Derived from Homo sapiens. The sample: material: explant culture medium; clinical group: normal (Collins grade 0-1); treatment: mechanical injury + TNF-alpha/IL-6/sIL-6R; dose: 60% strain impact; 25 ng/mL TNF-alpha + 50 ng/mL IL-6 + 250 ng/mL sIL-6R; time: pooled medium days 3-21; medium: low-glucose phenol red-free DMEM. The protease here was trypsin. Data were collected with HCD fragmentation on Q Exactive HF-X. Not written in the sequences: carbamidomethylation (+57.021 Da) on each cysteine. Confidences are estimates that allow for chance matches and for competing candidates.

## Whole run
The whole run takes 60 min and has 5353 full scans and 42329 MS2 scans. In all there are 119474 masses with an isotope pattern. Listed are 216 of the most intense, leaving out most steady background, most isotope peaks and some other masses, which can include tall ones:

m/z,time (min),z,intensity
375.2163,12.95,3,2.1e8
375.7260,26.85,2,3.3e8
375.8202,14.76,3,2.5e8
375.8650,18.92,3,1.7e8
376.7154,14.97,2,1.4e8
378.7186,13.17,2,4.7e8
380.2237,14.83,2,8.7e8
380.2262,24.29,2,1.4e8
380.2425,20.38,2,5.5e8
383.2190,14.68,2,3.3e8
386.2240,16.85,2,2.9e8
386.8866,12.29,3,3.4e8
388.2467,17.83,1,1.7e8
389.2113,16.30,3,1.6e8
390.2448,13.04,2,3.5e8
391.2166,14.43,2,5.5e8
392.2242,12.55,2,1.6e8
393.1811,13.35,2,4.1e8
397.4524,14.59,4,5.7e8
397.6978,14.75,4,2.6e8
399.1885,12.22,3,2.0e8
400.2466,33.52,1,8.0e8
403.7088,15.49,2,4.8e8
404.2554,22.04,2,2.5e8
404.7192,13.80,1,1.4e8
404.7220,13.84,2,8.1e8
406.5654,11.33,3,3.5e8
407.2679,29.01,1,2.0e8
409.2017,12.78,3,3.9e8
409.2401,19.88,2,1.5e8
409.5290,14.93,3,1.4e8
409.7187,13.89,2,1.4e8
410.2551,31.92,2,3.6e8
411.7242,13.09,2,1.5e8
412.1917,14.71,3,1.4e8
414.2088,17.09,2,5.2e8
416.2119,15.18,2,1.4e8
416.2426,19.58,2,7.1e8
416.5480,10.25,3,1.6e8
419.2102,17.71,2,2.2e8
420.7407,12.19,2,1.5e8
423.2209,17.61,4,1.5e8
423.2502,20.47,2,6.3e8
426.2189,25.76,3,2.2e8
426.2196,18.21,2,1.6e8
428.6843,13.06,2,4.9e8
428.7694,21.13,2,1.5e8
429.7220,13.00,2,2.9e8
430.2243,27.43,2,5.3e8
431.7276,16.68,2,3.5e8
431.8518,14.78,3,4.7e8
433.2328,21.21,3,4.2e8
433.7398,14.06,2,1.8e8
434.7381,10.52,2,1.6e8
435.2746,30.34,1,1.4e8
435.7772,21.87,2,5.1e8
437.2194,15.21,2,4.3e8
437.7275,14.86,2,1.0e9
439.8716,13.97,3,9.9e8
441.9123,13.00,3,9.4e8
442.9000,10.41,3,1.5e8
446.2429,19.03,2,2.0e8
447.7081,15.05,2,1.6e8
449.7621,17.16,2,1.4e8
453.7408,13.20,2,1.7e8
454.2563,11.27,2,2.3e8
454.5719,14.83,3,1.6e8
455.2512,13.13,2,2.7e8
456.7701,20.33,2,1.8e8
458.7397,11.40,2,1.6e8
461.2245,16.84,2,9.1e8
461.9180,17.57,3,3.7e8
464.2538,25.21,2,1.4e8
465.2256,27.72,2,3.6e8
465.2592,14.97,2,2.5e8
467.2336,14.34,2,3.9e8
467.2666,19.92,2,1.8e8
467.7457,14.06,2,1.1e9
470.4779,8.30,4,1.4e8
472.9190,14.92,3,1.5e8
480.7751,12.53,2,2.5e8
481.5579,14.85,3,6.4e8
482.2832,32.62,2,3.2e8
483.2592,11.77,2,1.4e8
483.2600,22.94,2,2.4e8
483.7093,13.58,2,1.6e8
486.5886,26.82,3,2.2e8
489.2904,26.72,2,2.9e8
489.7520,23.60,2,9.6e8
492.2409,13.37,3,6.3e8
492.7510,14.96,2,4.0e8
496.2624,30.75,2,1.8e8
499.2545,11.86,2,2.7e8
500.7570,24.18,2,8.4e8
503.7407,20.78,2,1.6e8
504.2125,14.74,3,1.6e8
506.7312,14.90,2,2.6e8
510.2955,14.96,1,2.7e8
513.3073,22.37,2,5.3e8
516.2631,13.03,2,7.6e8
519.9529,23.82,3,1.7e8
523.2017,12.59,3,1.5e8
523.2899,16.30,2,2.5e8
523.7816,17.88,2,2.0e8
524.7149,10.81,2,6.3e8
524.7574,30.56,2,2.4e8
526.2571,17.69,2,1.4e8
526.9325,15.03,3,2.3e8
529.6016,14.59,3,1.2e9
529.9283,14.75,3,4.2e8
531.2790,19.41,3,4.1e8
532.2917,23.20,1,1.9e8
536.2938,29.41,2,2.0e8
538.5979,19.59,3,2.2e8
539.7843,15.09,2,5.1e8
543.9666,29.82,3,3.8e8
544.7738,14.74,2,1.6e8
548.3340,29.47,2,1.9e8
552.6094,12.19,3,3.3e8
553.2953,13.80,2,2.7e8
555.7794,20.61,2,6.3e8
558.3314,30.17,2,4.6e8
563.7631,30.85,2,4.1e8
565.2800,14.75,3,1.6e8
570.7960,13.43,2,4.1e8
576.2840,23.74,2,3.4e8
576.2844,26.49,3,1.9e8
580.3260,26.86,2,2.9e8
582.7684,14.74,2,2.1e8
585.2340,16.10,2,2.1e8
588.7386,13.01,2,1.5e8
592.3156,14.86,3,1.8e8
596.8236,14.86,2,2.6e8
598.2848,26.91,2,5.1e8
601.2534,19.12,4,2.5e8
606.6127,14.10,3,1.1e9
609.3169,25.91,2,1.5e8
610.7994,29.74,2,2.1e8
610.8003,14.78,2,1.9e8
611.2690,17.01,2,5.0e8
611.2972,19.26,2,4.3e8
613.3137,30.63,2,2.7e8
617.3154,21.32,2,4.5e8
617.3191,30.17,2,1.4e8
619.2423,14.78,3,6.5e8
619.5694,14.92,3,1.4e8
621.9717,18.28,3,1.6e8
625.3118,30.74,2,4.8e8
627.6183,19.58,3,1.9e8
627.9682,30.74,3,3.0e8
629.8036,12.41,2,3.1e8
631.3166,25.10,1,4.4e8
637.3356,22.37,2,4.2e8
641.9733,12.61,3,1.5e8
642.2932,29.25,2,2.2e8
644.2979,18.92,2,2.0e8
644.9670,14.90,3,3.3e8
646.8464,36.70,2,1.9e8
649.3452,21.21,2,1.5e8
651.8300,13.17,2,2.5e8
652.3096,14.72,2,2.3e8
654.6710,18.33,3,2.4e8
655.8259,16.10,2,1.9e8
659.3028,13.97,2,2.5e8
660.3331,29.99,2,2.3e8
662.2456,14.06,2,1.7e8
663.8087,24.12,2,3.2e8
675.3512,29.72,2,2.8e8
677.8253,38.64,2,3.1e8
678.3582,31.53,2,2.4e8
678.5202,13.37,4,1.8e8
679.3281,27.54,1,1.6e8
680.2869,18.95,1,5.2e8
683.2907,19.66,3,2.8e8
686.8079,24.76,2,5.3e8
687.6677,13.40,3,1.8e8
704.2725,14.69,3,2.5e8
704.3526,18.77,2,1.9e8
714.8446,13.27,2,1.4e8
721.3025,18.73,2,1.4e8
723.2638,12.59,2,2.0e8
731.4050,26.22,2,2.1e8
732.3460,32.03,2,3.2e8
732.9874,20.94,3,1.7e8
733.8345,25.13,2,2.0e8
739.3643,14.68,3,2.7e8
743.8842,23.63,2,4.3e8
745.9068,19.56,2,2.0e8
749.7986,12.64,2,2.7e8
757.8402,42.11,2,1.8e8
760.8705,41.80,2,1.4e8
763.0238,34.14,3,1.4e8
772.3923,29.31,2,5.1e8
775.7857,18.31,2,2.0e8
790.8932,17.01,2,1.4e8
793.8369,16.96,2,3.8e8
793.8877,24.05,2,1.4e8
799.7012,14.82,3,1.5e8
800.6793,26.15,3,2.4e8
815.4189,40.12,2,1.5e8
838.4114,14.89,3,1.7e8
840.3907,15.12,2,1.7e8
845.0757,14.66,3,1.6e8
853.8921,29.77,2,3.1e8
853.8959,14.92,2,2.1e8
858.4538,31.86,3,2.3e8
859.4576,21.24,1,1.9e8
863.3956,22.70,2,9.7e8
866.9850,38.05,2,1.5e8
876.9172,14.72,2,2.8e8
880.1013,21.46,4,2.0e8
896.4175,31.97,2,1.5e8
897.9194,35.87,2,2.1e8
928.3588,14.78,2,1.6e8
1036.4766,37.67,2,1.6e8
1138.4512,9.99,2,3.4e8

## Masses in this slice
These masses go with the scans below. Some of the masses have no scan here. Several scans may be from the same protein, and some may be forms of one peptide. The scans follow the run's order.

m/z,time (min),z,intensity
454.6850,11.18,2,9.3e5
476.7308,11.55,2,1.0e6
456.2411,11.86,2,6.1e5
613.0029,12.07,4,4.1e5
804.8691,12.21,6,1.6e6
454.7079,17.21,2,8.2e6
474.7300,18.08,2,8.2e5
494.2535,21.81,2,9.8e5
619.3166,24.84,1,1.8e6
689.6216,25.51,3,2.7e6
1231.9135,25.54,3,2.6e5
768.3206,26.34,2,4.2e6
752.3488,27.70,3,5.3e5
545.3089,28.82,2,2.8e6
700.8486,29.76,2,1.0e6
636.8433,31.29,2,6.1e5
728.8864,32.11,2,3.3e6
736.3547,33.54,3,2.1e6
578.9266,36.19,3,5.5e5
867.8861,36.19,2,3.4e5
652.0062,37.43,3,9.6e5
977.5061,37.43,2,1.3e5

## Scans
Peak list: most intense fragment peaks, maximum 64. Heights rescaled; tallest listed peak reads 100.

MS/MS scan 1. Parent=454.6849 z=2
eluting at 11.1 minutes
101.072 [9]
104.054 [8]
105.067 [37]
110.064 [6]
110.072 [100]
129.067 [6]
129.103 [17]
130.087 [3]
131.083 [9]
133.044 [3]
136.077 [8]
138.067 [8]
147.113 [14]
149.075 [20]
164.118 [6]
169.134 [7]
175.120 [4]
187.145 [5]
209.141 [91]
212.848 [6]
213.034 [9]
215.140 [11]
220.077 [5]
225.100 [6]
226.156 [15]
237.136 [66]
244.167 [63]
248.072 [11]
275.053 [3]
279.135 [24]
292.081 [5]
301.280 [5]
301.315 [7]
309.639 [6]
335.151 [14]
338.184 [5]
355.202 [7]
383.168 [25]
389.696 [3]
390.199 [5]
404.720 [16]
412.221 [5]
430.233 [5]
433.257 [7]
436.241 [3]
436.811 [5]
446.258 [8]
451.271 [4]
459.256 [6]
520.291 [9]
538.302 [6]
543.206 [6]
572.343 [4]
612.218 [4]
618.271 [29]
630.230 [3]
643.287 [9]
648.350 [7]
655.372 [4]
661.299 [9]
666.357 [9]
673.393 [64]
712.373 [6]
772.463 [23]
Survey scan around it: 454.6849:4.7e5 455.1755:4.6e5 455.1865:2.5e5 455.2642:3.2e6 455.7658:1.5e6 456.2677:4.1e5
Rank 1: unidentified

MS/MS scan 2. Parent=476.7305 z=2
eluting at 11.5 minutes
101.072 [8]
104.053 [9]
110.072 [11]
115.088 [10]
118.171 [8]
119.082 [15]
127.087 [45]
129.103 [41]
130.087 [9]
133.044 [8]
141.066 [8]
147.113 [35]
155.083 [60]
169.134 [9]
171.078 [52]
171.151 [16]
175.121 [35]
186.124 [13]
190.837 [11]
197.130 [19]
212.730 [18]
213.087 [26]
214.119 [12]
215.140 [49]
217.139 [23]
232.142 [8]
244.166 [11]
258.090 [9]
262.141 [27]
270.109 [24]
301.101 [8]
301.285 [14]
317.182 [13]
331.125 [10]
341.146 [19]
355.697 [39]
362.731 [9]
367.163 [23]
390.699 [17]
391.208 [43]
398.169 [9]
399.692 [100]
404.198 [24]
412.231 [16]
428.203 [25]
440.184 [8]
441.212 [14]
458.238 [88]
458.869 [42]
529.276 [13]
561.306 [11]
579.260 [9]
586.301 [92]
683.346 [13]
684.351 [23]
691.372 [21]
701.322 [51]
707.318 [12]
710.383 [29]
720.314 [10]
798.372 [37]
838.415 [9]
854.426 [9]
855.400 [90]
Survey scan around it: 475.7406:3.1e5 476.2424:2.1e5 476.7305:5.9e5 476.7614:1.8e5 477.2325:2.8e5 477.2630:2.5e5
Rank 1: PGPDGAPGER, 99%
Source protein: Collagen alpha-1(VI) chain (COL6A1, P12109)
Assigned peaks:
101.072 [8] = ?
104.053 [9] = ?
110.072 [11] = ?
115.088 [10] = ?
118.171 [8] = ?
119.082 [15] = ?
127.087 [45] = a2
129.103 [41] = ?
130.087 [9] = ?
133.044 [8] = ?
141.066 [8] = ?
147.113 [35] = ?
155.083 [60] = b2
169.134 [9] = ?
171.078 [52] = ?
171.151 [16] = ?
175.121 [35] = y1
186.124 [13] = ?
190.837 [11] = ?
197.130 [19] = ?
212.730 [18] = ?
213.087 [26] = PD internal
214.119 [12] = ?
215.140 [49] = ?
217.139 [23] = ?
232.142 [8] = ?
244.166 [11] = ?
258.090 [9] = ?
262.141 [27] = ?
270.109 [24] = GPD internal
301.101 [8] = ?
301.285 [14] = ?
317.182 [13] = ?
331.125 [10] = ?
341.146 [19] = PDGA internal
355.697 [39] = ?
362.731 [9] = ?
367.163 [23] = b4
390.699 [17] = ?
391.208 [43] = ?
398.169 [9] = ?
399.692 [100] = y8²⁺
404.198 [24] = ?
412.231 [16] = ?
428.203 [25] = y9²⁺
440.184 [8] = ?
441.212 [14] = y4-NH3
458.238 [88] = y4
458.869 [42] = ?
529.276 [13] = y5
561.306 [11] = ?
579.260 [9] = ?
586.301 [92] = y6
683.346 [13] = ?
684.351 [23] = ?
691.372 [21] = ?
701.322 [51] = y7
707.318 [12] = ?
710.383 [29] = ?
720.314 [10] = ?
798.372 [37] = y8
838.415 [9] = ?
854.426 [9] = ?
855.400 [90] = y9

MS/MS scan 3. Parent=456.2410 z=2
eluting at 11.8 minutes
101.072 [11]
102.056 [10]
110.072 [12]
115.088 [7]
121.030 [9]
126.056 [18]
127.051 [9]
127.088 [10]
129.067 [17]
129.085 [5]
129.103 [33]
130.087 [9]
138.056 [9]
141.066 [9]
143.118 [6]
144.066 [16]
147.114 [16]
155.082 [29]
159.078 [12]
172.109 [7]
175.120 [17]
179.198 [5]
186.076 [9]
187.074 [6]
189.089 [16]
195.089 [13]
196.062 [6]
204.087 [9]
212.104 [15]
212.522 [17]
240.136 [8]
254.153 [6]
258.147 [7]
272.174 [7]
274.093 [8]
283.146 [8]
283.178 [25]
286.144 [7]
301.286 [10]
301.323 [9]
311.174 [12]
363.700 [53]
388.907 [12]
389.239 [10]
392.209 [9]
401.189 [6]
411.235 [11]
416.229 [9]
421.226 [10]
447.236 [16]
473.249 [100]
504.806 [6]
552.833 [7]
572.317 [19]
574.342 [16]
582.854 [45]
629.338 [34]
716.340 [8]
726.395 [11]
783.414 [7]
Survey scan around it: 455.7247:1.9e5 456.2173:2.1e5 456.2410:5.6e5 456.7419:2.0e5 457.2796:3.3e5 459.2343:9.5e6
Rank 1: GAGPGVGGPSR, 99%
Source protein: EMILIN-1 (EMILIN1, Q9Y6C2)
Assigned peaks:
101.072 [11] = a2
102.056 [10] = ?
110.072 [12] = ?
115.088 [7] = ?
121.030 [9] = ?
126.056 [18] = ?
127.051 [9] = ?
127.088 [10] = ?
129.067 [17] = b2
129.085 [5] = ?
129.103 [33] = ?
130.087 [9] = ?
138.056 [9] = ?
141.066 [9] = ?
143.118 [6] = ?
144.066 [16] = ?
147.114 [16] = ?
155.082 [29] = ?
159.078 [12] = ?
172.109 [7] = ?
175.120 [17] = y1
179.198 [5] = ?
186.076 [9] = ?
187.074 [6] = ?
189.089 [16] = ?
195.089 [13] = ?
196.062 [6] = ?
204.087 [9] = ?
212.104 [15] = GPG internal
212.522 [17] = ?
240.136 [8] = ?
254.153 [6] = PGV internal
258.147 [7] = ?
272.174 [7] = ?
274.093 [8] = ?
283.146 [8] = b4
283.178 [25] = ?
286.144 [7] = ?
301.286 [10] = ?
301.323 [9] = ?
311.174 [12] = GPGV internal
363.700 [53] = y8²⁺
388.907 [12] = ?
389.239 [10] = ?
392.209 [9] = y9²⁺
401.189 [6] = ?
411.235 [11] = ?
416.229 [9] = y4
421.226 [10] = b6-H2O
447.236 [16] = p-H2O²⁺
473.249 [100] = y5
504.806 [6] = ?
552.833 [7] = ?
572.317 [19] = y6
574.342 [16] = ?
582.854 [45] = ?
629.338 [34] = y7
716.340 [8] = ?
726.395 [11] = y8
783.414 [7] = y9

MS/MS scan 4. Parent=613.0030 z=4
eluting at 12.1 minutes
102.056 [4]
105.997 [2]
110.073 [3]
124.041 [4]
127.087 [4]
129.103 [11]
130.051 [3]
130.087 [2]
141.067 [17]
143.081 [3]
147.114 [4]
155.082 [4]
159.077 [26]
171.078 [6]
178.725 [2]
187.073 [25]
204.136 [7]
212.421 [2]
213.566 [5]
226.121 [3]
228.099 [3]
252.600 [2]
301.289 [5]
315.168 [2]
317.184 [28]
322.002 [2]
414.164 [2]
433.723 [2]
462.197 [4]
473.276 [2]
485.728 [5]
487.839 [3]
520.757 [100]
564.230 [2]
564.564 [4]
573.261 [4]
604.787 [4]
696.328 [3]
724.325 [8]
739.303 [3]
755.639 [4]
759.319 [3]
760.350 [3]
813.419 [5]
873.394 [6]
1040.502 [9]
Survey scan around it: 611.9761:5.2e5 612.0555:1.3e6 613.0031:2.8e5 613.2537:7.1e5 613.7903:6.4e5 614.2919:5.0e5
Rank 1: none found

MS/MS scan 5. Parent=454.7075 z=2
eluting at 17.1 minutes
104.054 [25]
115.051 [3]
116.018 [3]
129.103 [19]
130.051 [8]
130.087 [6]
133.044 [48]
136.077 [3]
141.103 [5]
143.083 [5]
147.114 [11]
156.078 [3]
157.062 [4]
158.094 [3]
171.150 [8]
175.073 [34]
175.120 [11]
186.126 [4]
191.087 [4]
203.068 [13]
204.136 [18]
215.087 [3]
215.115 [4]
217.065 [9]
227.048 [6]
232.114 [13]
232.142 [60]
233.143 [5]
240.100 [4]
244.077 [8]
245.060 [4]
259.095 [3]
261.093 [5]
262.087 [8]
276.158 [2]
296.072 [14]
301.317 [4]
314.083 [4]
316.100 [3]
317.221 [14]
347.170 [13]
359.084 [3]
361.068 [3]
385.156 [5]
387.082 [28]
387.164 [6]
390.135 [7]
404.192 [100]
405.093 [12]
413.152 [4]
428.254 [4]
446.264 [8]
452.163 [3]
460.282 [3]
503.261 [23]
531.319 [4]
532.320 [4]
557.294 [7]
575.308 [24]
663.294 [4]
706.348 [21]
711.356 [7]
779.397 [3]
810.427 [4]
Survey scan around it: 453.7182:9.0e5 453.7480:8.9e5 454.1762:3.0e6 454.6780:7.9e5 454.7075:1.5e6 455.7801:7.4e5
Rank 1: DSMEELGK, 99%
Source protein: Fibroblast growth factor-binding protein 2 (FGFBP2, Q9BYJ0)
Assigned peaks:
104.054 [25] = imm M
115.051 [3] = ?
116.018 [3] = ?
129.103 [19] = y1-H2O
130.051 [8] = ?
130.087 [6] = y1-NH3
133.044 [48] = ?
136.077 [3] = ?
141.103 [5] = ?
143.083 [5] = ?
147.114 [11] = y1
156.078 [3] = ?
157.062 [4] = ?
158.094 [3] = ?
171.150 [8] = ?
175.073 [34] = a2
175.120 [11] = ?
186.126 [4] = y2-H2O
191.087 [4] = ?
203.068 [13] = b2
204.136 [18] = y2
215.087 [3] = ?
215.115 [4] = ?
217.065 [9] = ?
227.048 [6] = ?
232.114 [13] = ?
232.142 [60] = ?
233.143 [5] = ?
240.100 [4] = ?
244.077 [8] = ?
245.060 [4] = ?
259.095 [3] = ?
261.093 [5] = ?
262.087 [8] = ?
276.158 [2] = ?
296.072 [14] = ?
301.317 [4] = ?
314.083 [4] = ?
316.100 [3] = b3-H2O
317.221 [14] = y3
347.170 [13] = ?
359.084 [3] = ?
361.068 [3] = ?
385.156 [5] = ?
387.082 [28] = ?
387.164 [6] = ?
390.135 [7] = MEE internal
404.192 [100] = ?
405.093 [12] = ?
413.152 [4] = ?
428.254 [4] = y4-H2O
446.264 [8] = y4
452.163 [3] = ?
460.282 [3] = ?
503.261 [23] = ?
531.319 [4] = ?
532.320 [4] = ?
557.294 [7] = y5-H2O
575.308 [24] = y5
663.294 [4] = ?
706.348 [21] = y6
711.356 [7] = ?
779.397 [3] = ?
810.427 [4] = ?

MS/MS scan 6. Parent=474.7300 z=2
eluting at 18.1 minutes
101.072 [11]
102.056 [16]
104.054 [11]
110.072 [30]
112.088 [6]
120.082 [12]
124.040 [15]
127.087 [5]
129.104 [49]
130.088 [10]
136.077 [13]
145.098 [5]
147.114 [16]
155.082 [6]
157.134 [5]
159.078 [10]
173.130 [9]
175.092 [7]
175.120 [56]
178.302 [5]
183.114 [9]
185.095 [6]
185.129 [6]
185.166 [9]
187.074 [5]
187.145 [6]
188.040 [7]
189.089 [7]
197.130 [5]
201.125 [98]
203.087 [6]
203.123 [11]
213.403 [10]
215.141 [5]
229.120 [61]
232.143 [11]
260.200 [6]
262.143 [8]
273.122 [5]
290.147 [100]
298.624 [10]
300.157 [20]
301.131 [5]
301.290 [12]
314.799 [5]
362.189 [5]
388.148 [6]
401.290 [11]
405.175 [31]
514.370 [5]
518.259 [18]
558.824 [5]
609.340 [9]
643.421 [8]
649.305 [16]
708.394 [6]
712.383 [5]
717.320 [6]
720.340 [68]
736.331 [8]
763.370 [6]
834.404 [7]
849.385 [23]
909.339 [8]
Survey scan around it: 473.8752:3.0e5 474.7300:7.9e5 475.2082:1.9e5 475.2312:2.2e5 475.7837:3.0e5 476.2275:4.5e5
Rank 1: VEAMLN[Deamidated]DR, 99%
Source protein: Amyloid-beta precursor protein (APP, P05067) (or a close relative)
Assigned peaks:
101.072 [11] = ?
102.056 [16] = imm E
104.054 [11] = imm M
110.072 [30] = ?
112.088 [6] = imm R-NH3
120.082 [12] = ?
124.040 [15] = ?
127.087 [5] = ?
129.104 [49] = ?
130.088 [10] = ?
136.077 [13] = ?
145.098 [5] = ?
147.114 [16] = ?
155.082 [6] = ?
157.134 [5] = ?
159.078 [10] = ?
173.130 [9] = ?
175.092 [7] = AM-CO internal
175.120 [56] = y1
178.302 [5] = ?
183.114 [9] = ?
185.095 [6] = ?
185.129 [6] = ?
185.166 [9] = ?
187.074 [5] = ?
187.145 [6] = ?
188.040 [7] = ?
189.089 [7] = ?
197.130 [5] = ?
201.125 [98] = a2
203.087 [6] = AM internal
203.123 [11] = ?
213.403 [10] = ?
215.141 [5] = ?
229.120 [61] = b2
232.143 [11] = ?
260.200 [6] = ?
262.143 [8] = ?
273.122 [5] = y2-NH3
290.147 [100] = y2
298.624 [10] = ?
300.157 [20] = b3
301.131 [5] = ?
301.290 [12] = ?
314.799 [5] = ?
362.189 [5] = ?
388.148 [6] = y3-NH3
401.290 [11] = ?
405.175 [31] = y3
514.370 [5] = ?
518.259 [18] = y4
558.824 [5] = ?
609.340 [9] = ?
643.421 [8] = ?
649.305 [16] = y5
708.394 [6] = ?
712.383 [5] = ?
717.320 [6] = ?
720.340 [68] = y6
736.331 [8] = ?
763.370 [6] = ?
834.404 [7] = ?
849.385 [23] = y7
909.339 [8] = ?

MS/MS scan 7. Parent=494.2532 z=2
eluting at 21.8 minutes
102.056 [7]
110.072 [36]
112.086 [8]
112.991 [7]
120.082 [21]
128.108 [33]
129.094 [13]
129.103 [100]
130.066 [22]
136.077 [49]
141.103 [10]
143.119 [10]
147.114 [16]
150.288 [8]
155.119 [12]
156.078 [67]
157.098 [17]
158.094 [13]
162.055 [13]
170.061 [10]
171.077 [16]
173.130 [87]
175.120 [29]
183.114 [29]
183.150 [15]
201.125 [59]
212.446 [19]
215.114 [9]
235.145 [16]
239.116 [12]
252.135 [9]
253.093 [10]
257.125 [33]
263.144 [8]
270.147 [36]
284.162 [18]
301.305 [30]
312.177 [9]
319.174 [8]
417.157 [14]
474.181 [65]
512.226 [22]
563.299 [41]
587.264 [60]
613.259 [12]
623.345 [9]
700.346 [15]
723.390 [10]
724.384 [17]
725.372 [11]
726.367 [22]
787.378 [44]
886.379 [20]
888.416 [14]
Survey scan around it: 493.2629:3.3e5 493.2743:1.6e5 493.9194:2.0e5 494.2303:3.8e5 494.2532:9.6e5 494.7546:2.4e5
Rank 1: VTSLLGCTH, 99%
Source protein: Hemopexin (HPX, P02790)
Assigned peaks:
102.056 [7] = ?
110.072 [36] = imm H
112.086 [8] = ?
112.991 [7] = ?
120.082 [21] = ?
128.108 [33] = ?
129.094 [13] = ?
129.103 [100] = ?
130.066 [22] = ?
136.077 [49] = ?
141.103 [10] = ?
143.119 [10] = ?
147.114 [16] = ?
150.288 [8] = ?
155.119 [12] = ?
156.078 [67] = y1
157.098 [17] = ?
158.094 [13] = ?
162.055 [13] = ?
170.061 [10] = ?
171.077 [16] = ?
173.130 [87] = a2
175.120 [29] = ?
183.114 [29] = b2-H2O
183.150 [15] = ?
201.125 [59] = b2
212.446 [19] = ?
215.114 [9] = ?
235.145 [16] = ?
239.116 [12] = y2-H2O
252.135 [9] = ?
253.093 [10] = ?
257.125 [33] = y2
263.144 [8] = ?
270.147 [36] = b3-H2O
284.162 [18] = ?
301.305 [30] = ?
312.177 [9] = ?
319.174 [8] = ?
417.157 [14] = y3
474.181 [65] = y4
512.226 [22] = ?
563.299 [41] = ?
587.264 [60] = y5
613.259 [12] = ?
623.345 [9] = ?
700.346 [15] = y6
723.390 [10] = ?
724.384 [17] = ?
725.372 [11] = ?
726.367 [22] = ?
787.378 [44] = y7
886.379 [20] = ?
888.416 [14] = ?

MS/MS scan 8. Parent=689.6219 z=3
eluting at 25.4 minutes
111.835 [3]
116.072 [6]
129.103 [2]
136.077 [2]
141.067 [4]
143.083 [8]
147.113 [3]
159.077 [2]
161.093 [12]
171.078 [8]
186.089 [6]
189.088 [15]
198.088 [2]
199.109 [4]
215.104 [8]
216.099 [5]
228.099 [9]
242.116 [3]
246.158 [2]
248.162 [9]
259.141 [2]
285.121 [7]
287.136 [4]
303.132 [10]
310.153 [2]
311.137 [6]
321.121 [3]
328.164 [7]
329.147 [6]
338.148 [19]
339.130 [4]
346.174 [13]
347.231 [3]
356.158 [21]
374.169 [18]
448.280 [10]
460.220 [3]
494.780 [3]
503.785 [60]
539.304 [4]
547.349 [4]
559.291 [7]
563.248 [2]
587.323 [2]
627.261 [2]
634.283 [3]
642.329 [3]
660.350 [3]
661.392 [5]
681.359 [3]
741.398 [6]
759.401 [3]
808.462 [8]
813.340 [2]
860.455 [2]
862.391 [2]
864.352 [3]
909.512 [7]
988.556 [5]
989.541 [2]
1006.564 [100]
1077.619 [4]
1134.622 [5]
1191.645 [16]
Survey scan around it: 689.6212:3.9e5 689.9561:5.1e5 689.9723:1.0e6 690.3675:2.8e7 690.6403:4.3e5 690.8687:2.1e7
Rank 1: VDCRN[Deamidated]TDQTYWCEYR, 30%; or VDCRNTDQ[Deamidated]TYWCEYR, 10%
Source protein: Fibroblast growth factor-binding protein 2 (FGFBP2, Q9BYJ0), if the peptide is right
Assigned peaks (top candidate):
111.835 [3] = ?
116.072 [6] = ?
129.103 [2] = ?
136.077 [2] = imm Y
141.067 [4] = ?
143.083 [8] = ?
147.113 [3] = ?
159.077 [2] = ?
161.093 [12] = ?
171.078 [8] = ?
186.089 [6] = ?
189.088 [15] = ?
198.088 [2] = ?
199.109 [4] = ?
215.104 [8] = b2
216.099 [5] = ?
228.099 [9] = ?
242.116 [3] = ?
246.158 [2] = ?
248.162 [9] = ?
259.141 [2] = ?
285.121 [7] = ?
287.136 [4] = ?
303.132 [10] = ?
310.153 [2] = ?
311.137 [6] = ?
321.121 [3] = ?
328.164 [7] = ?
329.147 [6] = ?
338.148 [19] = ?
339.130 [4] = ?
346.174 [13] = ?
347.231 [3] = ?
356.158 [21] = ?
374.169 [18] = ?
448.280 [10] = ?
460.220 [3] = ?
494.780 [3] = ?
503.785 [60] = ?
539.304 [4] = ?
547.349 [4] = ?
559.291 [7] = ?
563.248 [2] = ?
587.323 [2] = ?
627.261 [2] = y4
634.283 [3] = ?
642.329 [3] = ?
660.350 [3] = ?
661.392 [5] = ?
681.359 [3] = ?
741.398 [6] = ?
759.401 [3] = ?
808.462 [8] = ?
813.340 [2] = y5
860.455 [2] = ?
862.391 [2] = ?
864.352 [3] = ?
909.512 [7] = ?
988.556 [5] = ?
989.541 [2] = ?
1006.564 [100] = ?
1077.619 [4] = ?
1134.622 [5] = ?
1191.645 [16] = ?

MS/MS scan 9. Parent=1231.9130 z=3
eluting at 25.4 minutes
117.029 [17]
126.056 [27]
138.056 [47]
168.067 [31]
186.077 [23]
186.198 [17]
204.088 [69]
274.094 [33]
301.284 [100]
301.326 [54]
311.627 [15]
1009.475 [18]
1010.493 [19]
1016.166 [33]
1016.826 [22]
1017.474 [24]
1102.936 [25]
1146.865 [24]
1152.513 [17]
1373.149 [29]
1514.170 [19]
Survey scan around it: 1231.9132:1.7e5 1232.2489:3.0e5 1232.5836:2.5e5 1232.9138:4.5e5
Rank 1: no confident match

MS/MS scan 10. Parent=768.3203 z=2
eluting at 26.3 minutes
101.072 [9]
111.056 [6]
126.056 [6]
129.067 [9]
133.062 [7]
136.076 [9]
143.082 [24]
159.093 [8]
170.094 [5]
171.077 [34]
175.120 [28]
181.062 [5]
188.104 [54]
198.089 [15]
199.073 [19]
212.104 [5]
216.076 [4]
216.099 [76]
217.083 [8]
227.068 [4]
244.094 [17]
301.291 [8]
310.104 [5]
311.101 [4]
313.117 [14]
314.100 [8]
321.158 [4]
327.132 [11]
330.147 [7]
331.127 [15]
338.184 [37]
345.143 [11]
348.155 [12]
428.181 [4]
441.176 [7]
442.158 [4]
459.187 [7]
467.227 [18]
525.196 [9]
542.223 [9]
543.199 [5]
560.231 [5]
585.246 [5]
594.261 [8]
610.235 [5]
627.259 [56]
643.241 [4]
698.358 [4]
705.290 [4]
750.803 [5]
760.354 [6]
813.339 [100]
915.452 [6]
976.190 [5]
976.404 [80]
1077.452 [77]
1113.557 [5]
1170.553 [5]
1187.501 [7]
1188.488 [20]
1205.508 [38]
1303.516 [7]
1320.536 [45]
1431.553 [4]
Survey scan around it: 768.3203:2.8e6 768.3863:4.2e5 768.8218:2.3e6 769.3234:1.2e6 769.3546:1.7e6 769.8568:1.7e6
Rank 1: NTDQTYWCEYR, 99%
Source protein: Fibroblast growth factor-binding protein 2 (FGFBP2, Q9BYJ0)
Assigned peaks:
101.072 [9] = imm Q
111.056 [6] = ?
126.056 [6] = ?
129.067 [9] = ?
133.062 [7] = ?
136.076 [9] = imm Y
143.082 [24] = ?
159.093 [8] = imm W
170.094 [5] = ?
171.077 [34] = ?
175.120 [28] = y1
181.062 [5] = ?
188.104 [54] = a2
198.089 [15] = b2-H2O
199.073 [19] = b2-NH3
212.104 [5] = ?
216.076 [4] = ?
216.099 [76] = b2
217.083 [8] = TD internal
227.068 [4] = ?
244.094 [17] = DQ internal
301.291 [8] = ?
310.104 [5] = ?
311.101 [4] = ?
313.117 [14] = b3-H2O
314.100 [8] = b3-NH3
321.158 [4] = y2-NH3
327.132 [11] = TDQ-H2O internal
330.147 [7] = ?
331.127 [15] = b3
338.184 [37] = y2
345.143 [11] = TDQ internal
348.155 [12] = ?
428.181 [4] = ?
441.176 [7] = b4-H2O
442.158 [4] = b4-NH3
459.187 [7] = b4
467.227 [18] = y3
525.196 [9] = ?
542.223 [9] = b5-H2O
543.199 [5] = ?
560.231 [5] = b5
585.246 [5] = ?
594.261 [8] = ?
610.235 [5] = y4-NH3
627.259 [56] = y4
643.241 [4] = ?
698.358 [4] = ?
705.290 [4] = b6-H2O
750.803 [5] = ?
760.354 [6] = ?
813.339 [100] = y5
915.452 [6] = ?
976.190 [5] = ?
976.404 [80] = y6
1077.452 [77] = y7
1113.557 [5] = ?
1170.553 [5] = ?
1187.501 [7] = y8-H2O
1188.488 [20] = y8-NH3
1205.508 [38] = y8
1303.516 [7] = y9-NH3
1320.536 [45] = y9
1431.553 [4] = ?

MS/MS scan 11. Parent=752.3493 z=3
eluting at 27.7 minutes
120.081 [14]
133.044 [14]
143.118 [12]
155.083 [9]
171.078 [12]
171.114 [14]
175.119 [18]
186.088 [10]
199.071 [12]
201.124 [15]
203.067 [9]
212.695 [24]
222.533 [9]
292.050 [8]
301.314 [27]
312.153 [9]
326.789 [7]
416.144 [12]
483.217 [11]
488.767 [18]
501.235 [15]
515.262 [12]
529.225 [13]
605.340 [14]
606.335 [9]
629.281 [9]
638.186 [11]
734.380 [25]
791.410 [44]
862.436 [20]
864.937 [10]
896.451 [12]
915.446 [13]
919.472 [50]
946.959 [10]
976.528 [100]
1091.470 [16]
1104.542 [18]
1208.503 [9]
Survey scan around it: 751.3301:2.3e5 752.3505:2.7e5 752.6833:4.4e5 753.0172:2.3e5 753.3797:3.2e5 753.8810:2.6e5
Rank 1: DSCTM[Oxidation]RPSSLGQGAGEVW[Dioxidation]LR, 50%; or DSCTMRP[Oxidation]SSLGQGAGEVW[Dioxidation]LR, 35%
Source protein: Fibroblast growth factor-binding protein 2 (FGFBP2, Q9BYJ0)
Assigned peaks (top candidate):
120.081 [14] = ?
133.044 [14] = imm C(cam)
143.118 [12] = ?
155.083 [9] = ?
171.078 [12] = ?
171.114 [14] = ?
175.119 [18] = y1
186.088 [10] = GAG internal
199.071 [12] = ?
201.124 [15] = ?
203.067 [9] = b2
212.695 [24] = ?
222.533 [9] = ?
292.050 [8] = ?
301.314 [27] = ?
312.153 [9] = ?
326.789 [7] = ?
416.144 [12] = ?
483.217 [11] = ?
488.767 [18] = ?
501.235 [15] = ?
515.262 [12] = y9-H2O²⁺
529.225 [13] = ?
605.340 [14] = y4
606.335 [9] = ?
629.281 [9] = ?
638.186 [11] = ?
734.380 [25] = y5
791.410 [44] = y6
862.436 [20] = y7
864.937 [10] = ?
896.451 [12] = y16²⁺
915.446 [13] = ?
919.472 [50] = y8
946.959 [10] = y17²⁺
976.528 [100] = ?
1091.470 [16] = ?
1104.542 [18] = y10
1208.503 [9] = b11

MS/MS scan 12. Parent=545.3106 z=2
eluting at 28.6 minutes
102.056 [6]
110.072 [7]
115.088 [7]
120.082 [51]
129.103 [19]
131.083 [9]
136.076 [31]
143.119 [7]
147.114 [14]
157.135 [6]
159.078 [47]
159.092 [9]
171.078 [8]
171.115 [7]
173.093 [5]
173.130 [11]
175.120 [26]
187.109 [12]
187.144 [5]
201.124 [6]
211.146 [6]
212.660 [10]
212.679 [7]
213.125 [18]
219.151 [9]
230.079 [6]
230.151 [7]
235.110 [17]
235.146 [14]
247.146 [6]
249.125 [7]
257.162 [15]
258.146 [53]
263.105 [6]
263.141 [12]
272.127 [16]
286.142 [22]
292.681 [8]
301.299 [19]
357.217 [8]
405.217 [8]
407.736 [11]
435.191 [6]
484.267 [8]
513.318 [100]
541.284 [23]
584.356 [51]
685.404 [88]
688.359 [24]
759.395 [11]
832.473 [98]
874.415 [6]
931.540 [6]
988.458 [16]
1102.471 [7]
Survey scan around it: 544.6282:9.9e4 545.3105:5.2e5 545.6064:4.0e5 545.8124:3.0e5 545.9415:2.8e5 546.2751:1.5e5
Rank 1: TGVFTAPLAGR, 99%
Source protein: EMILIN-1 (EMILIN1, Q9Y6C2)
Assigned peaks:
102.056 [6] = ?
110.072 [7] = ?
115.088 [7] = ?
120.082 [51] = imm F
129.103 [19] = ?
131.083 [9] = a2
136.076 [31] = ?
143.119 [7] = ?
147.114 [14] = ?
157.135 [6] = ?
159.078 [47] = b2
159.092 [9] = ?
171.078 [8] = ?
171.115 [7] = ?
173.093 [5] = TA internal
173.130 [11] = ?
175.120 [26] = y1
187.109 [12] = ?
187.144 [5] = ?
201.124 [6] = ?
211.146 [6] = PL internal
212.660 [10] = ?
212.679 [7] = ?
213.125 [18] = ?
219.151 [9] = VF-CO internal
230.079 [6] = ?
230.151 [7] = a3
235.110 [17] = ?
235.146 [14] = ?
247.146 [6] = VF internal
249.125 [7] = FT internal
257.162 [15] = y5²⁺
258.146 [53] = b3
263.105 [6] = ?
263.141 [12] = ?
272.127 [16] = ?
286.142 [22] = ?
292.681 [8] = y6²⁺
301.299 [19] = ?
357.217 [8] = ?
405.217 [8] = b4
407.736 [11] = y8-H2O²⁺
435.191 [6] = ?
484.267 [8] = ?
513.318 [100] = y5
541.284 [23] = ?
584.356 [51] = y6
685.404 [88] = y7
688.359 [24] = ?
759.395 [11] = ?
832.473 [98] = y8
874.415 [6] = ?
931.540 [6] = y9
988.458 [16] = ?
1102.471 [7] = ?

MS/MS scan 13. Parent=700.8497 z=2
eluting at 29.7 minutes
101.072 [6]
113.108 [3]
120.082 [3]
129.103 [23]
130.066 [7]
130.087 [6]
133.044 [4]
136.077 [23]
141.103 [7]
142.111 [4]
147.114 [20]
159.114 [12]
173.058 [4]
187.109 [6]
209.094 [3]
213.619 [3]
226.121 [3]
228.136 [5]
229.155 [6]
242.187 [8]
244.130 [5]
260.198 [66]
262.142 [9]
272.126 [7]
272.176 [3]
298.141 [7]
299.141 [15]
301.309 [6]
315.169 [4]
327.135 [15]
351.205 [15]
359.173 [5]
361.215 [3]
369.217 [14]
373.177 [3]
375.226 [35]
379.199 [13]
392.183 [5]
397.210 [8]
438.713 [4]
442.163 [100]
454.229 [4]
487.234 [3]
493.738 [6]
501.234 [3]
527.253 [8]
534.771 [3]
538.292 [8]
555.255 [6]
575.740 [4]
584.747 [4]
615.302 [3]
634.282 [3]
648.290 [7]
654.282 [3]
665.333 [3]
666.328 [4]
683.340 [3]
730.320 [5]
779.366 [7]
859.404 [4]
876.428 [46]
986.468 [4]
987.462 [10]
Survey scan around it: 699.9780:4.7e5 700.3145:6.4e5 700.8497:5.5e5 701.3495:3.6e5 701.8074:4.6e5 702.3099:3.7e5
Rank 1: KDIDGHM[Oxidation]VNLDK, 45%; or LDVSHNCLSDLK, 15%
Source protein: Phospholipid hydroperoxide glutathione peroxidase GPX4 (GPX4, P36969), if the peptide is right
Assigned peaks (top candidate):
101.072 [6] = ?
113.108 [3] = ?
120.082 [3] = ?
129.103 [23] = y1-H2O
130.066 [7] = ?
130.087 [6] = y1-NH3
133.044 [4] = ?
136.077 [23] = ?
141.103 [7] = ?
142.111 [4] = ?
147.114 [20] = y1
159.114 [12] = ?
173.058 [4] = ?
187.109 [6] = ?
209.094 [3] = ?
213.619 [3] = ?
226.121 [3] = b2-H2O
228.136 [5] = ?
229.155 [6] = ?
242.187 [8] = ?
244.130 [5] = b2
260.198 [66] = ?
262.142 [9] = y2
272.126 [7] = ?
272.176 [3] = ?
298.141 [7] = ?
299.141 [15] = ?
301.309 [6] = ?
315.169 [4] = ?
327.135 [15] = ?
351.205 [15] = ?
359.173 [5] = ?
361.215 [3] = ?
369.217 [14] = ?
373.177 [3] = ?
375.226 [35] = y3
379.199 [13] = ?
392.183 [5] = ?
397.210 [8] = ?
438.713 [4] = ?
442.163 [100] = ?
454.229 [4] = b4-H2O
487.234 [3] = ?
493.738 [6] = ?
501.234 [3] = ?
527.253 [8] = ?
534.771 [3] = ?
538.292 [8] = ?
555.255 [6] = ?
575.740 [4] = ?
584.747 [4] = ?
615.302 [3] = ?
634.282 [3] = ?
648.290 [7] = ?
654.282 [3] = ?
665.333 [3] = ?
666.328 [4] = b6
683.340 [3] = ?
730.320 [5] = ?
779.366 [7] = ?
859.404 [4] = ?
876.428 [46] = ?
986.468 [4] = ?
987.462 [10] = ?

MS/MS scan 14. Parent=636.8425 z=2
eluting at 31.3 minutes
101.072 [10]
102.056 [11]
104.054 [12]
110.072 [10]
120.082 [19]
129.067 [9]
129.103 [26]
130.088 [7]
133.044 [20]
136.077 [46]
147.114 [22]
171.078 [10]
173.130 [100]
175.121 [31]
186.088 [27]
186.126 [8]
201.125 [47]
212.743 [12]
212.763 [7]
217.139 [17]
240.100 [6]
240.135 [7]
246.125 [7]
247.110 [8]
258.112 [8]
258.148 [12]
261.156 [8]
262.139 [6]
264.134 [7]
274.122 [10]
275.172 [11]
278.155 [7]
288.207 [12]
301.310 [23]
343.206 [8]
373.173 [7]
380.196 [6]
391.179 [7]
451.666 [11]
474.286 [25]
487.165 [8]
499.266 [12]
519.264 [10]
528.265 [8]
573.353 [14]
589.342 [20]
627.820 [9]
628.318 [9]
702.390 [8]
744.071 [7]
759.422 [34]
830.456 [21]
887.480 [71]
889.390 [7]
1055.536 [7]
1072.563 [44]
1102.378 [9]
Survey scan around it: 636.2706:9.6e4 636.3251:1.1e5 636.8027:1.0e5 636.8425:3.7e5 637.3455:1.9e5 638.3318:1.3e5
Rank 1: SLGQGAGEVWLR, 99%
Source protein: Fibroblast growth factor-binding protein 2 (FGFBP2, Q9BYJ0)
Assigned peaks:
101.072 [10] = imm Q
102.056 [11] = imm E
104.054 [12] = ?
110.072 [10] = ?
120.082 [19] = ?
129.067 [9] = GA internal
129.103 [26] = ?
130.088 [7] = ?
133.044 [20] = ?
136.077 [46] = ?
147.114 [22] = ?
171.078 [10] = ?
173.130 [100] = a2
175.121 [31] = y1
186.088 [27] = GQ internal
186.126 [8] = ?
201.125 [47] = b2
212.743 [12] = ?
212.763 [7] = ?
217.139 [17] = ?
240.100 [6] = AGE-H2O internal
240.135 [7] = b3-H2O
246.125 [7] = ?
247.110 [8] = ?
258.112 [8] = AGE internal
258.148 [12] = b3
261.156 [8] = ?
262.139 [6] = ?
264.134 [7] = ?
274.122 [10] = ?
275.172 [11] = ?
278.155 [7] = ?
288.207 [12] = y2
301.310 [23] = ?
343.206 [8] = ?
373.173 [7] = ?
380.196 [6] = ?
391.179 [7] = ?
451.666 [11] = ?
474.286 [25] = y3
487.165 [8] = ?
499.266 [12] = y9-H2O²⁺
519.264 [10] = ?
528.265 [8] = y10-NH3²⁺
573.353 [14] = y4
589.342 [20] = ?
627.820 [9] = ?
628.318 [9] = ?
702.390 [8] = y5
744.071 [7] = ?
759.422 [34] = y6
830.456 [21] = y7
887.480 [71] = y8
889.390 [7] = ?
1055.536 [7] = y10-NH3
1072.563 [44] = y10
1102.378 [9] = ?

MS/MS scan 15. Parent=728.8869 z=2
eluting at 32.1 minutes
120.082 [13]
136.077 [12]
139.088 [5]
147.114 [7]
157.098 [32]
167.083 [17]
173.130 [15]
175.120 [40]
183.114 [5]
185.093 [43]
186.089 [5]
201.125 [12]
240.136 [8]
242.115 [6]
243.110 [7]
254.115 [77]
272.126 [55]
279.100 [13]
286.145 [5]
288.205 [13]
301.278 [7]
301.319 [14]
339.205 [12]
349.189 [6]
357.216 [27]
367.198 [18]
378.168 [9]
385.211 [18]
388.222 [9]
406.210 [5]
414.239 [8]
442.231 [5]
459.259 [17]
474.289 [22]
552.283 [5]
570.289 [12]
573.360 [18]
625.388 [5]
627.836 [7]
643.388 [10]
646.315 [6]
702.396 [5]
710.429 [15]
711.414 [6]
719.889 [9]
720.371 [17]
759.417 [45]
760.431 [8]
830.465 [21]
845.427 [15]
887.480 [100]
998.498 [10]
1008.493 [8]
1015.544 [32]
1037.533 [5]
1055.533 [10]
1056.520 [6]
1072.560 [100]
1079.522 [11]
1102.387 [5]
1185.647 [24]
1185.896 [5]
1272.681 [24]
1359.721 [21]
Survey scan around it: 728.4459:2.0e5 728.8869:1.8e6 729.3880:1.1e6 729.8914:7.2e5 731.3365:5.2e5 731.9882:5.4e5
Compared with scan 14, this peptide measures about 184.09 Da heavier. Recurring here: scan 14's y2, y3, y4, y5, y6, y7, y8 and y10. Moved by the same mass: scan 14's b2 to 385.211 (b4 here), b3 to 442.231 (b5 here).
Rank 1: PSSLGQGAGEVWLR, 99%
Source protein: Fibroblast growth factor-binding protein 2 (FGFBP2, Q9BYJ0)
Assigned peaks:
120.082 [13] = ?
136.077 [12] = ?
139.088 [5] = ?
147.114 [7] = ?
157.098 [32] = a2
167.083 [17] = b2-H2O
173.130 [15] = SL-CO internal
175.120 [40] = y1
183.114 [5] = SL-H2O internal
185.093 [43] = b2
186.089 [5] = GQ internal
201.125 [12] = SL internal
240.136 [8] = ?
242.115 [6] = ?
243.110 [7] = GQG internal
254.115 [77] = b3-H2O
272.126 [55] = b3
279.100 [13] = ?
286.145 [5] = GEV internal
288.205 [13] = y2
301.278 [7] = ?
301.319 [14] = ?
339.205 [12] = ?
349.189 [6] = ?
357.216 [27] = a4
367.198 [18] = b4-H2O
378.168 [9] = ?
385.211 [18] = b4
388.222 [9] = ?
406.210 [5] = ?
414.239 [8] = a5
442.231 [5] = b5
459.259 [17] = ?
474.289 [22] = y3
552.283 [5] = b6-H2O
570.289 [12] = b6
573.360 [18] = y4
625.388 [5] = ?
627.836 [7] = y12-H2O²⁺
643.388 [10] = ?
646.315 [6] = ?
702.396 [5] = y5
710.429 [15] = ?
711.414 [6] = ?
719.889 [9] = p-H2O²⁺
720.371 [17] = p-NH3²⁺
759.417 [45] = y6
760.431 [8] = ?
830.465 [21] = y7
845.427 [15] = ?
887.480 [100] = y8
998.498 [10] = y9-NH3
1008.493 [8] = ?
1015.544 [32] = y9
1037.533 [5] = ?
1055.533 [10] = y10-NH3
1056.520 [6] = ?
1072.560 [100] = y10
1079.522 [11] = ?
1102.387 [5] = ?
1185.647 [24] = y11
1185.896 [5] = ?
1272.681 [24] = y12
1359.721 [21] = y13

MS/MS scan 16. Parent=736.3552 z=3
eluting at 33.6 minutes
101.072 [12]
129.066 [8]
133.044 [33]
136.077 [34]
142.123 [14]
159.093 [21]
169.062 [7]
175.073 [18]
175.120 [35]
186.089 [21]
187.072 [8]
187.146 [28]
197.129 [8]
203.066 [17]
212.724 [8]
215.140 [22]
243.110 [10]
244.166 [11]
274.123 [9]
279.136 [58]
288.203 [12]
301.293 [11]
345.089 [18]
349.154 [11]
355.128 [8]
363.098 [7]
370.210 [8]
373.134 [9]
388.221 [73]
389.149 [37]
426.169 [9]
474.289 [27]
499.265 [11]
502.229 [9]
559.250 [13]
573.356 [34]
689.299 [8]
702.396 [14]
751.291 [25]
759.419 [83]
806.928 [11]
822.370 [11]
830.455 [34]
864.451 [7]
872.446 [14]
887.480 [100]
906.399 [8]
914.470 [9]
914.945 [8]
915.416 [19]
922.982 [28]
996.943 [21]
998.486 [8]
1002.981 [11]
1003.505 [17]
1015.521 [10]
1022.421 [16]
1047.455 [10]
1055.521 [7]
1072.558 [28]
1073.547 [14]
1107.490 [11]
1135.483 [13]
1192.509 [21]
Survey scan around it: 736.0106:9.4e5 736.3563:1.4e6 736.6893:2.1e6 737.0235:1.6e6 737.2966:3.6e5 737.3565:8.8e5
Compared with scan 15, this peptide measures about 750.28 Da heavier. Shared peaks include that scan's y2, y3, y4, y5, y6, y7, y8 and y10. Moved by the same mass: scan 15's b3 to 1022.421 (b9 here), b4 to 1135.483 (b10 here), b5 to 1192.509 (b11 here).
Rank 1: DSCTMRPSSLGQGAGEVWLR, 99%
Source protein: Fibroblast growth factor-binding protein 2 (FGFBP2, Q9BYJ0)
Assigned peaks:
101.072 [12] = imm Q
129.066 [8] = GA internal
133.044 [33] = imm C(cam)
136.077 [34] = ?
142.123 [14] = ?
159.093 [21] = imm W
169.062 [7] = GE-H2O internal
175.073 [18] = a2
175.120 [35] = y1
186.089 [21] = GQ internal
187.072 [8] = GE internal
187.146 [28] = ?
197.129 [8] = ?
203.066 [17] = b2
212.724 [8] = ?
215.140 [22] = ?
243.110 [10] = GQG internal
244.166 [11] = ?
274.123 [9] = ?
279.136 [58] = ?
288.203 [12] = y2
301.293 [11] = ?
345.089 [18] = b3-H2O
349.154 [11] = ?
355.128 [8] = ?
363.098 [7] = b3
370.210 [8] = ?
373.134 [9] = ?
388.221 [73] = ?
389.149 [37] = ?
426.169 [9] = ?
474.289 [27] = y3
499.265 [11] = y9-H2O²⁺
502.229 [9] = ?
559.250 [13] = b10-H2O²⁺
573.356 [34] = y4
689.299 [8] = b13²⁺
702.396 [14] = y5
751.291 [25] = b6
759.419 [83] = y6
806.928 [11] = y15²⁺
822.370 [11] = ?
830.455 [34] = y7
864.451 [7] = ?
872.446 [14] = y16²⁺
887.480 [100] = y8
906.399 [8] = ?
914.470 [9] = y17-NH3²⁺
914.945 [8] = ?
915.416 [19] = ?
922.982 [28] = y17²⁺
996.943 [21] = ?
998.486 [8] = y9-NH3
1002.981 [11] = y18²⁺
1003.505 [17] = ?
1015.521 [10] = y9
1022.421 [16] = b9
1047.455 [10] = ?
1055.521 [7] = y10-NH3
1072.558 [28] = y10
1073.547 [14] = ?
1107.490 [11] = a10
1135.483 [13] = b10
1192.509 [21] = b11

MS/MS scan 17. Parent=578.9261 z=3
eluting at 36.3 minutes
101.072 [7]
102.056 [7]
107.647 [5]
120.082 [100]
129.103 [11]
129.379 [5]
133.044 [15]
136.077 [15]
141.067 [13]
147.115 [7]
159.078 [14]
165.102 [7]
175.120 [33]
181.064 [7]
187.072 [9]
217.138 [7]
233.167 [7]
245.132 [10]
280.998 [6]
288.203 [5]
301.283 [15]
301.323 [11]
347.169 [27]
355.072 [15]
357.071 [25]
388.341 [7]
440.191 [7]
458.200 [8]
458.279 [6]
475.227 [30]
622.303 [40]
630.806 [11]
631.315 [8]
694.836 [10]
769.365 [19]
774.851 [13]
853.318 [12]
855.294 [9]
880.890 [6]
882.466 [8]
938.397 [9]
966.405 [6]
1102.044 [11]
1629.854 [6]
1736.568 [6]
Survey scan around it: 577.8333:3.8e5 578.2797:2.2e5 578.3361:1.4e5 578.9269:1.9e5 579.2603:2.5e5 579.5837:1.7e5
Rank 1: GECQAEGVLFFQGDR with a sodium ion in place of a proton (+21.982 Da); the site is not settled, 90%
Source protein: Hemopexin (HPX, P02790)
Assigned peaks:
101.072 [7] = imm Q
102.056 [7] = imm E
107.647 [5] = ?
120.082 [100] = imm F
129.103 [11] = ?
129.379 [5] = ?
133.044 [15] = imm C(cam)
136.077 [15] = ?
141.067 [13] = ?
147.115 [7] = ?
159.078 [14] = a2
165.102 [7] = ?
175.120 [33] = y1
181.064 [7] = ?
187.072 [9] = b2
217.138 [7] = ?
233.167 [7] = ?
245.132 [10] = ?
280.998 [6] = ?
288.203 [5] = ?
301.283 [15] = ?
301.323 [11] = ?
347.169 [27] = y3
355.072 [15] = ?
357.071 [25] = ?
388.341 [7] = ?
440.191 [7] = ?
458.200 [8] = y4-NH3
458.279 [6] = ?
475.227 [30] = y4
622.303 [40] = y5
630.806 [11] = y11²⁺
631.315 [8] = ?
694.836 [10] = y12²⁺
769.365 [19] = y6
774.851 [13] = y13²⁺
853.318 [12] = b8
855.294 [9] = ?
880.890 [6] = ?
882.466 [8] = ?
938.397 [9] = ?
966.405 [6] = b9
1102.044 [11] = ?
1629.854 [6] = ?
1736.568 [6] = ?

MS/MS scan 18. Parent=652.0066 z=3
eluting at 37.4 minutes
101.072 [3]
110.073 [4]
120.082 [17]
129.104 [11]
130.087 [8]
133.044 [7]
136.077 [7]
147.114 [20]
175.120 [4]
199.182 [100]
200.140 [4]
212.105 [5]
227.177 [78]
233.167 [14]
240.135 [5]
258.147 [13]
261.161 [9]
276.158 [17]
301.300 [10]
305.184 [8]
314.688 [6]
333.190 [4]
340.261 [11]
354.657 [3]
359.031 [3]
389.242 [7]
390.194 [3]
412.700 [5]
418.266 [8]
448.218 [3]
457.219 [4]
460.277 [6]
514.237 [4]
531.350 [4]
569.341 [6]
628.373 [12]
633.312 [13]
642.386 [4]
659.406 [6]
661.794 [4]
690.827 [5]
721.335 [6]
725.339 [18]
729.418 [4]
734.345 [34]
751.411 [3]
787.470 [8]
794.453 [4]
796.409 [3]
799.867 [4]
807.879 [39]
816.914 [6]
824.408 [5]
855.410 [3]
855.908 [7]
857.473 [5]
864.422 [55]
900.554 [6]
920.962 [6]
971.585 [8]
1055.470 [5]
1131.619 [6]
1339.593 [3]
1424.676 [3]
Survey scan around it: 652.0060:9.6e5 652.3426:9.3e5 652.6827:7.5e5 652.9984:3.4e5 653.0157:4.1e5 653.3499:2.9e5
Rank 1: LLLFSDGNSQGATPAAIEK with a sodium ion in place of a proton (+21.982 Da) (unlocalised), 90%
Source protein: Collagen alpha-1(VI) chain (COL6A1, P12109)
Assigned peaks:
101.072 [3] = imm Q
110.073 [4] = ?
120.082 [17] = imm F
129.104 [11] = y1-H2O
130.087 [8] = y1-NH3
133.044 [7] = ?
136.077 [7] = ?
147.114 [20] = y1
175.120 [4] = ?
199.182 [100] = a2
200.140 [4] = ?
212.105 [5] = ?
227.177 [78] = b2
233.167 [14] = LF-CO internal
240.135 [5] = PAA internal
258.147 [13] = y2-H2O
261.161 [9] = LF internal
276.158 [17] = y2
301.300 [10] = ?
305.184 [8] = ?
314.688 [6] = y6²⁺
333.190 [4] = ?
340.261 [11] = b3
354.657 [3] = ?
359.031 [3] = ?
389.242 [7] = y3
390.194 [3] = ?
412.700 [5] = ?
418.266 [8] = ?
448.218 [3] = ?
457.219 [4] = ?
460.277 [6] = y4
514.237 [4] = ?
531.350 [4] = ?
569.341 [6] = ?
628.373 [12] = y6
633.312 [13] = ?
642.386 [4] = ?
659.406 [6] = ?
661.794 [4] = ?
690.827 [5] = y14²⁺
721.335 [6] = ?
725.339 [18] = y15-H2O²⁺
729.418 [4] = y7
734.345 [34] = y15²⁺
751.411 [3] = ?
787.470 [8] = ?
794.453 [4] = ?
796.409 [3] = ?
799.867 [4] = ?
807.879 [39] = y16²⁺
816.914 [6] = ?
824.408 [5] = ?
855.410 [3] = y17-H2O²⁺
855.908 [7] = y17-NH3²⁺
857.473 [5] = y9
864.422 [55] = y17²⁺
900.554 [6] = ?
920.962 [6] = y18²⁺
971.585 [8] = ?
1055.470 [5] = ?
1131.619 [6] = ?
1339.593 [3] = ?
1424.676 [3] = ?

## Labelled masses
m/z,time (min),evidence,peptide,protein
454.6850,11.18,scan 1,no label,-
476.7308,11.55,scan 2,PGPDGAPGER,COL6A1
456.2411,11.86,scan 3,GAGPGVGGPSR,EMILIN1
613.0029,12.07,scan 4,no label,-
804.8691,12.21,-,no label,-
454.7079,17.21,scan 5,DSMEELGK,FGFBP2
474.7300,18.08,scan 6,VEAMLN[Deamidated]DR,APP (or a close relative)
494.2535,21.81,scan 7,VTSLLGCTH,HPX
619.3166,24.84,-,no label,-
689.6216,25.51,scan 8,VDCRN[Deamidated]TDQTYWCEYR (only a guess),"FGFBP2, if the peptide is right"
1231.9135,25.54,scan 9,no label,-
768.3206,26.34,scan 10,NTDQTYWCEYR,FGFBP2
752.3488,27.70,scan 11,DSCTM[Oxidation]RPSSLGQGAGEVW[Dioxidation]LR (site uncertain),FGFBP2
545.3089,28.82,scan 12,TGVFTAPLAGR,EMILIN1
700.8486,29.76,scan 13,KDIDGHM[Oxidation]VNLDK (only a guess),"GPX4, if the peptide is right"
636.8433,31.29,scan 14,SLGQGAGEVWLR,FGFBP2
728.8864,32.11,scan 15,PSSLGQGAGEVWLR,FGFBP2
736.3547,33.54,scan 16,DSCTMRPSSLGQGAGEVWLR,FGFBP2
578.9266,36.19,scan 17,"GECQAEGVLFFQGDR, carrying a sodium ion in place of a proton (+21.982 Da) at an undetermined site",HPX
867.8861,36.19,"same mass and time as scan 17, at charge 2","GECQAEGVLFFQGDR and a sodium ion in place of a proton (+21.982 Da), position not fixed by the fragments",HPX
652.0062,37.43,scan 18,"LLLFSDGNSQGATPAAIEK plus a sodium ion in place of a proton (+21.982 Da), site not determined",COL6A1
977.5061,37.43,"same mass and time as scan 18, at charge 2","LLLFSDGNSQGATPAAIEK, carrying a sodium ion in place of a proton (+21.982 Da) at an undetermined site",COL6A1

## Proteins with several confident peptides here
- Scans 2 and 18: 2 peptides of Collagen alpha-1(VI) chain (COL6A1, P12109). These scans cover residues 415-424 and 939-957 of its 1028 residues.
- Scans 3 and 12: 2 peptides of EMILIN-1 (EMILIN1, Q9Y6C2). These scans cover residues 613-623 and 904-914 of its 1016 residues.
- Scans 5, 10, 11, 14, 15 and 16: 5 peptides of Fibroblast growth factor-binding protein 2 (FGFBP2, Q9BYJ0). These scans cover residues 41-60, 65-75 and 167-174 of its 223 residues. Scan 8 may belong here too.
- Scans 7 and 17: 2 peptides of Hemopexin (HPX, P02790). These scans cover residues 152-166 and 454-462 of its 462 residues.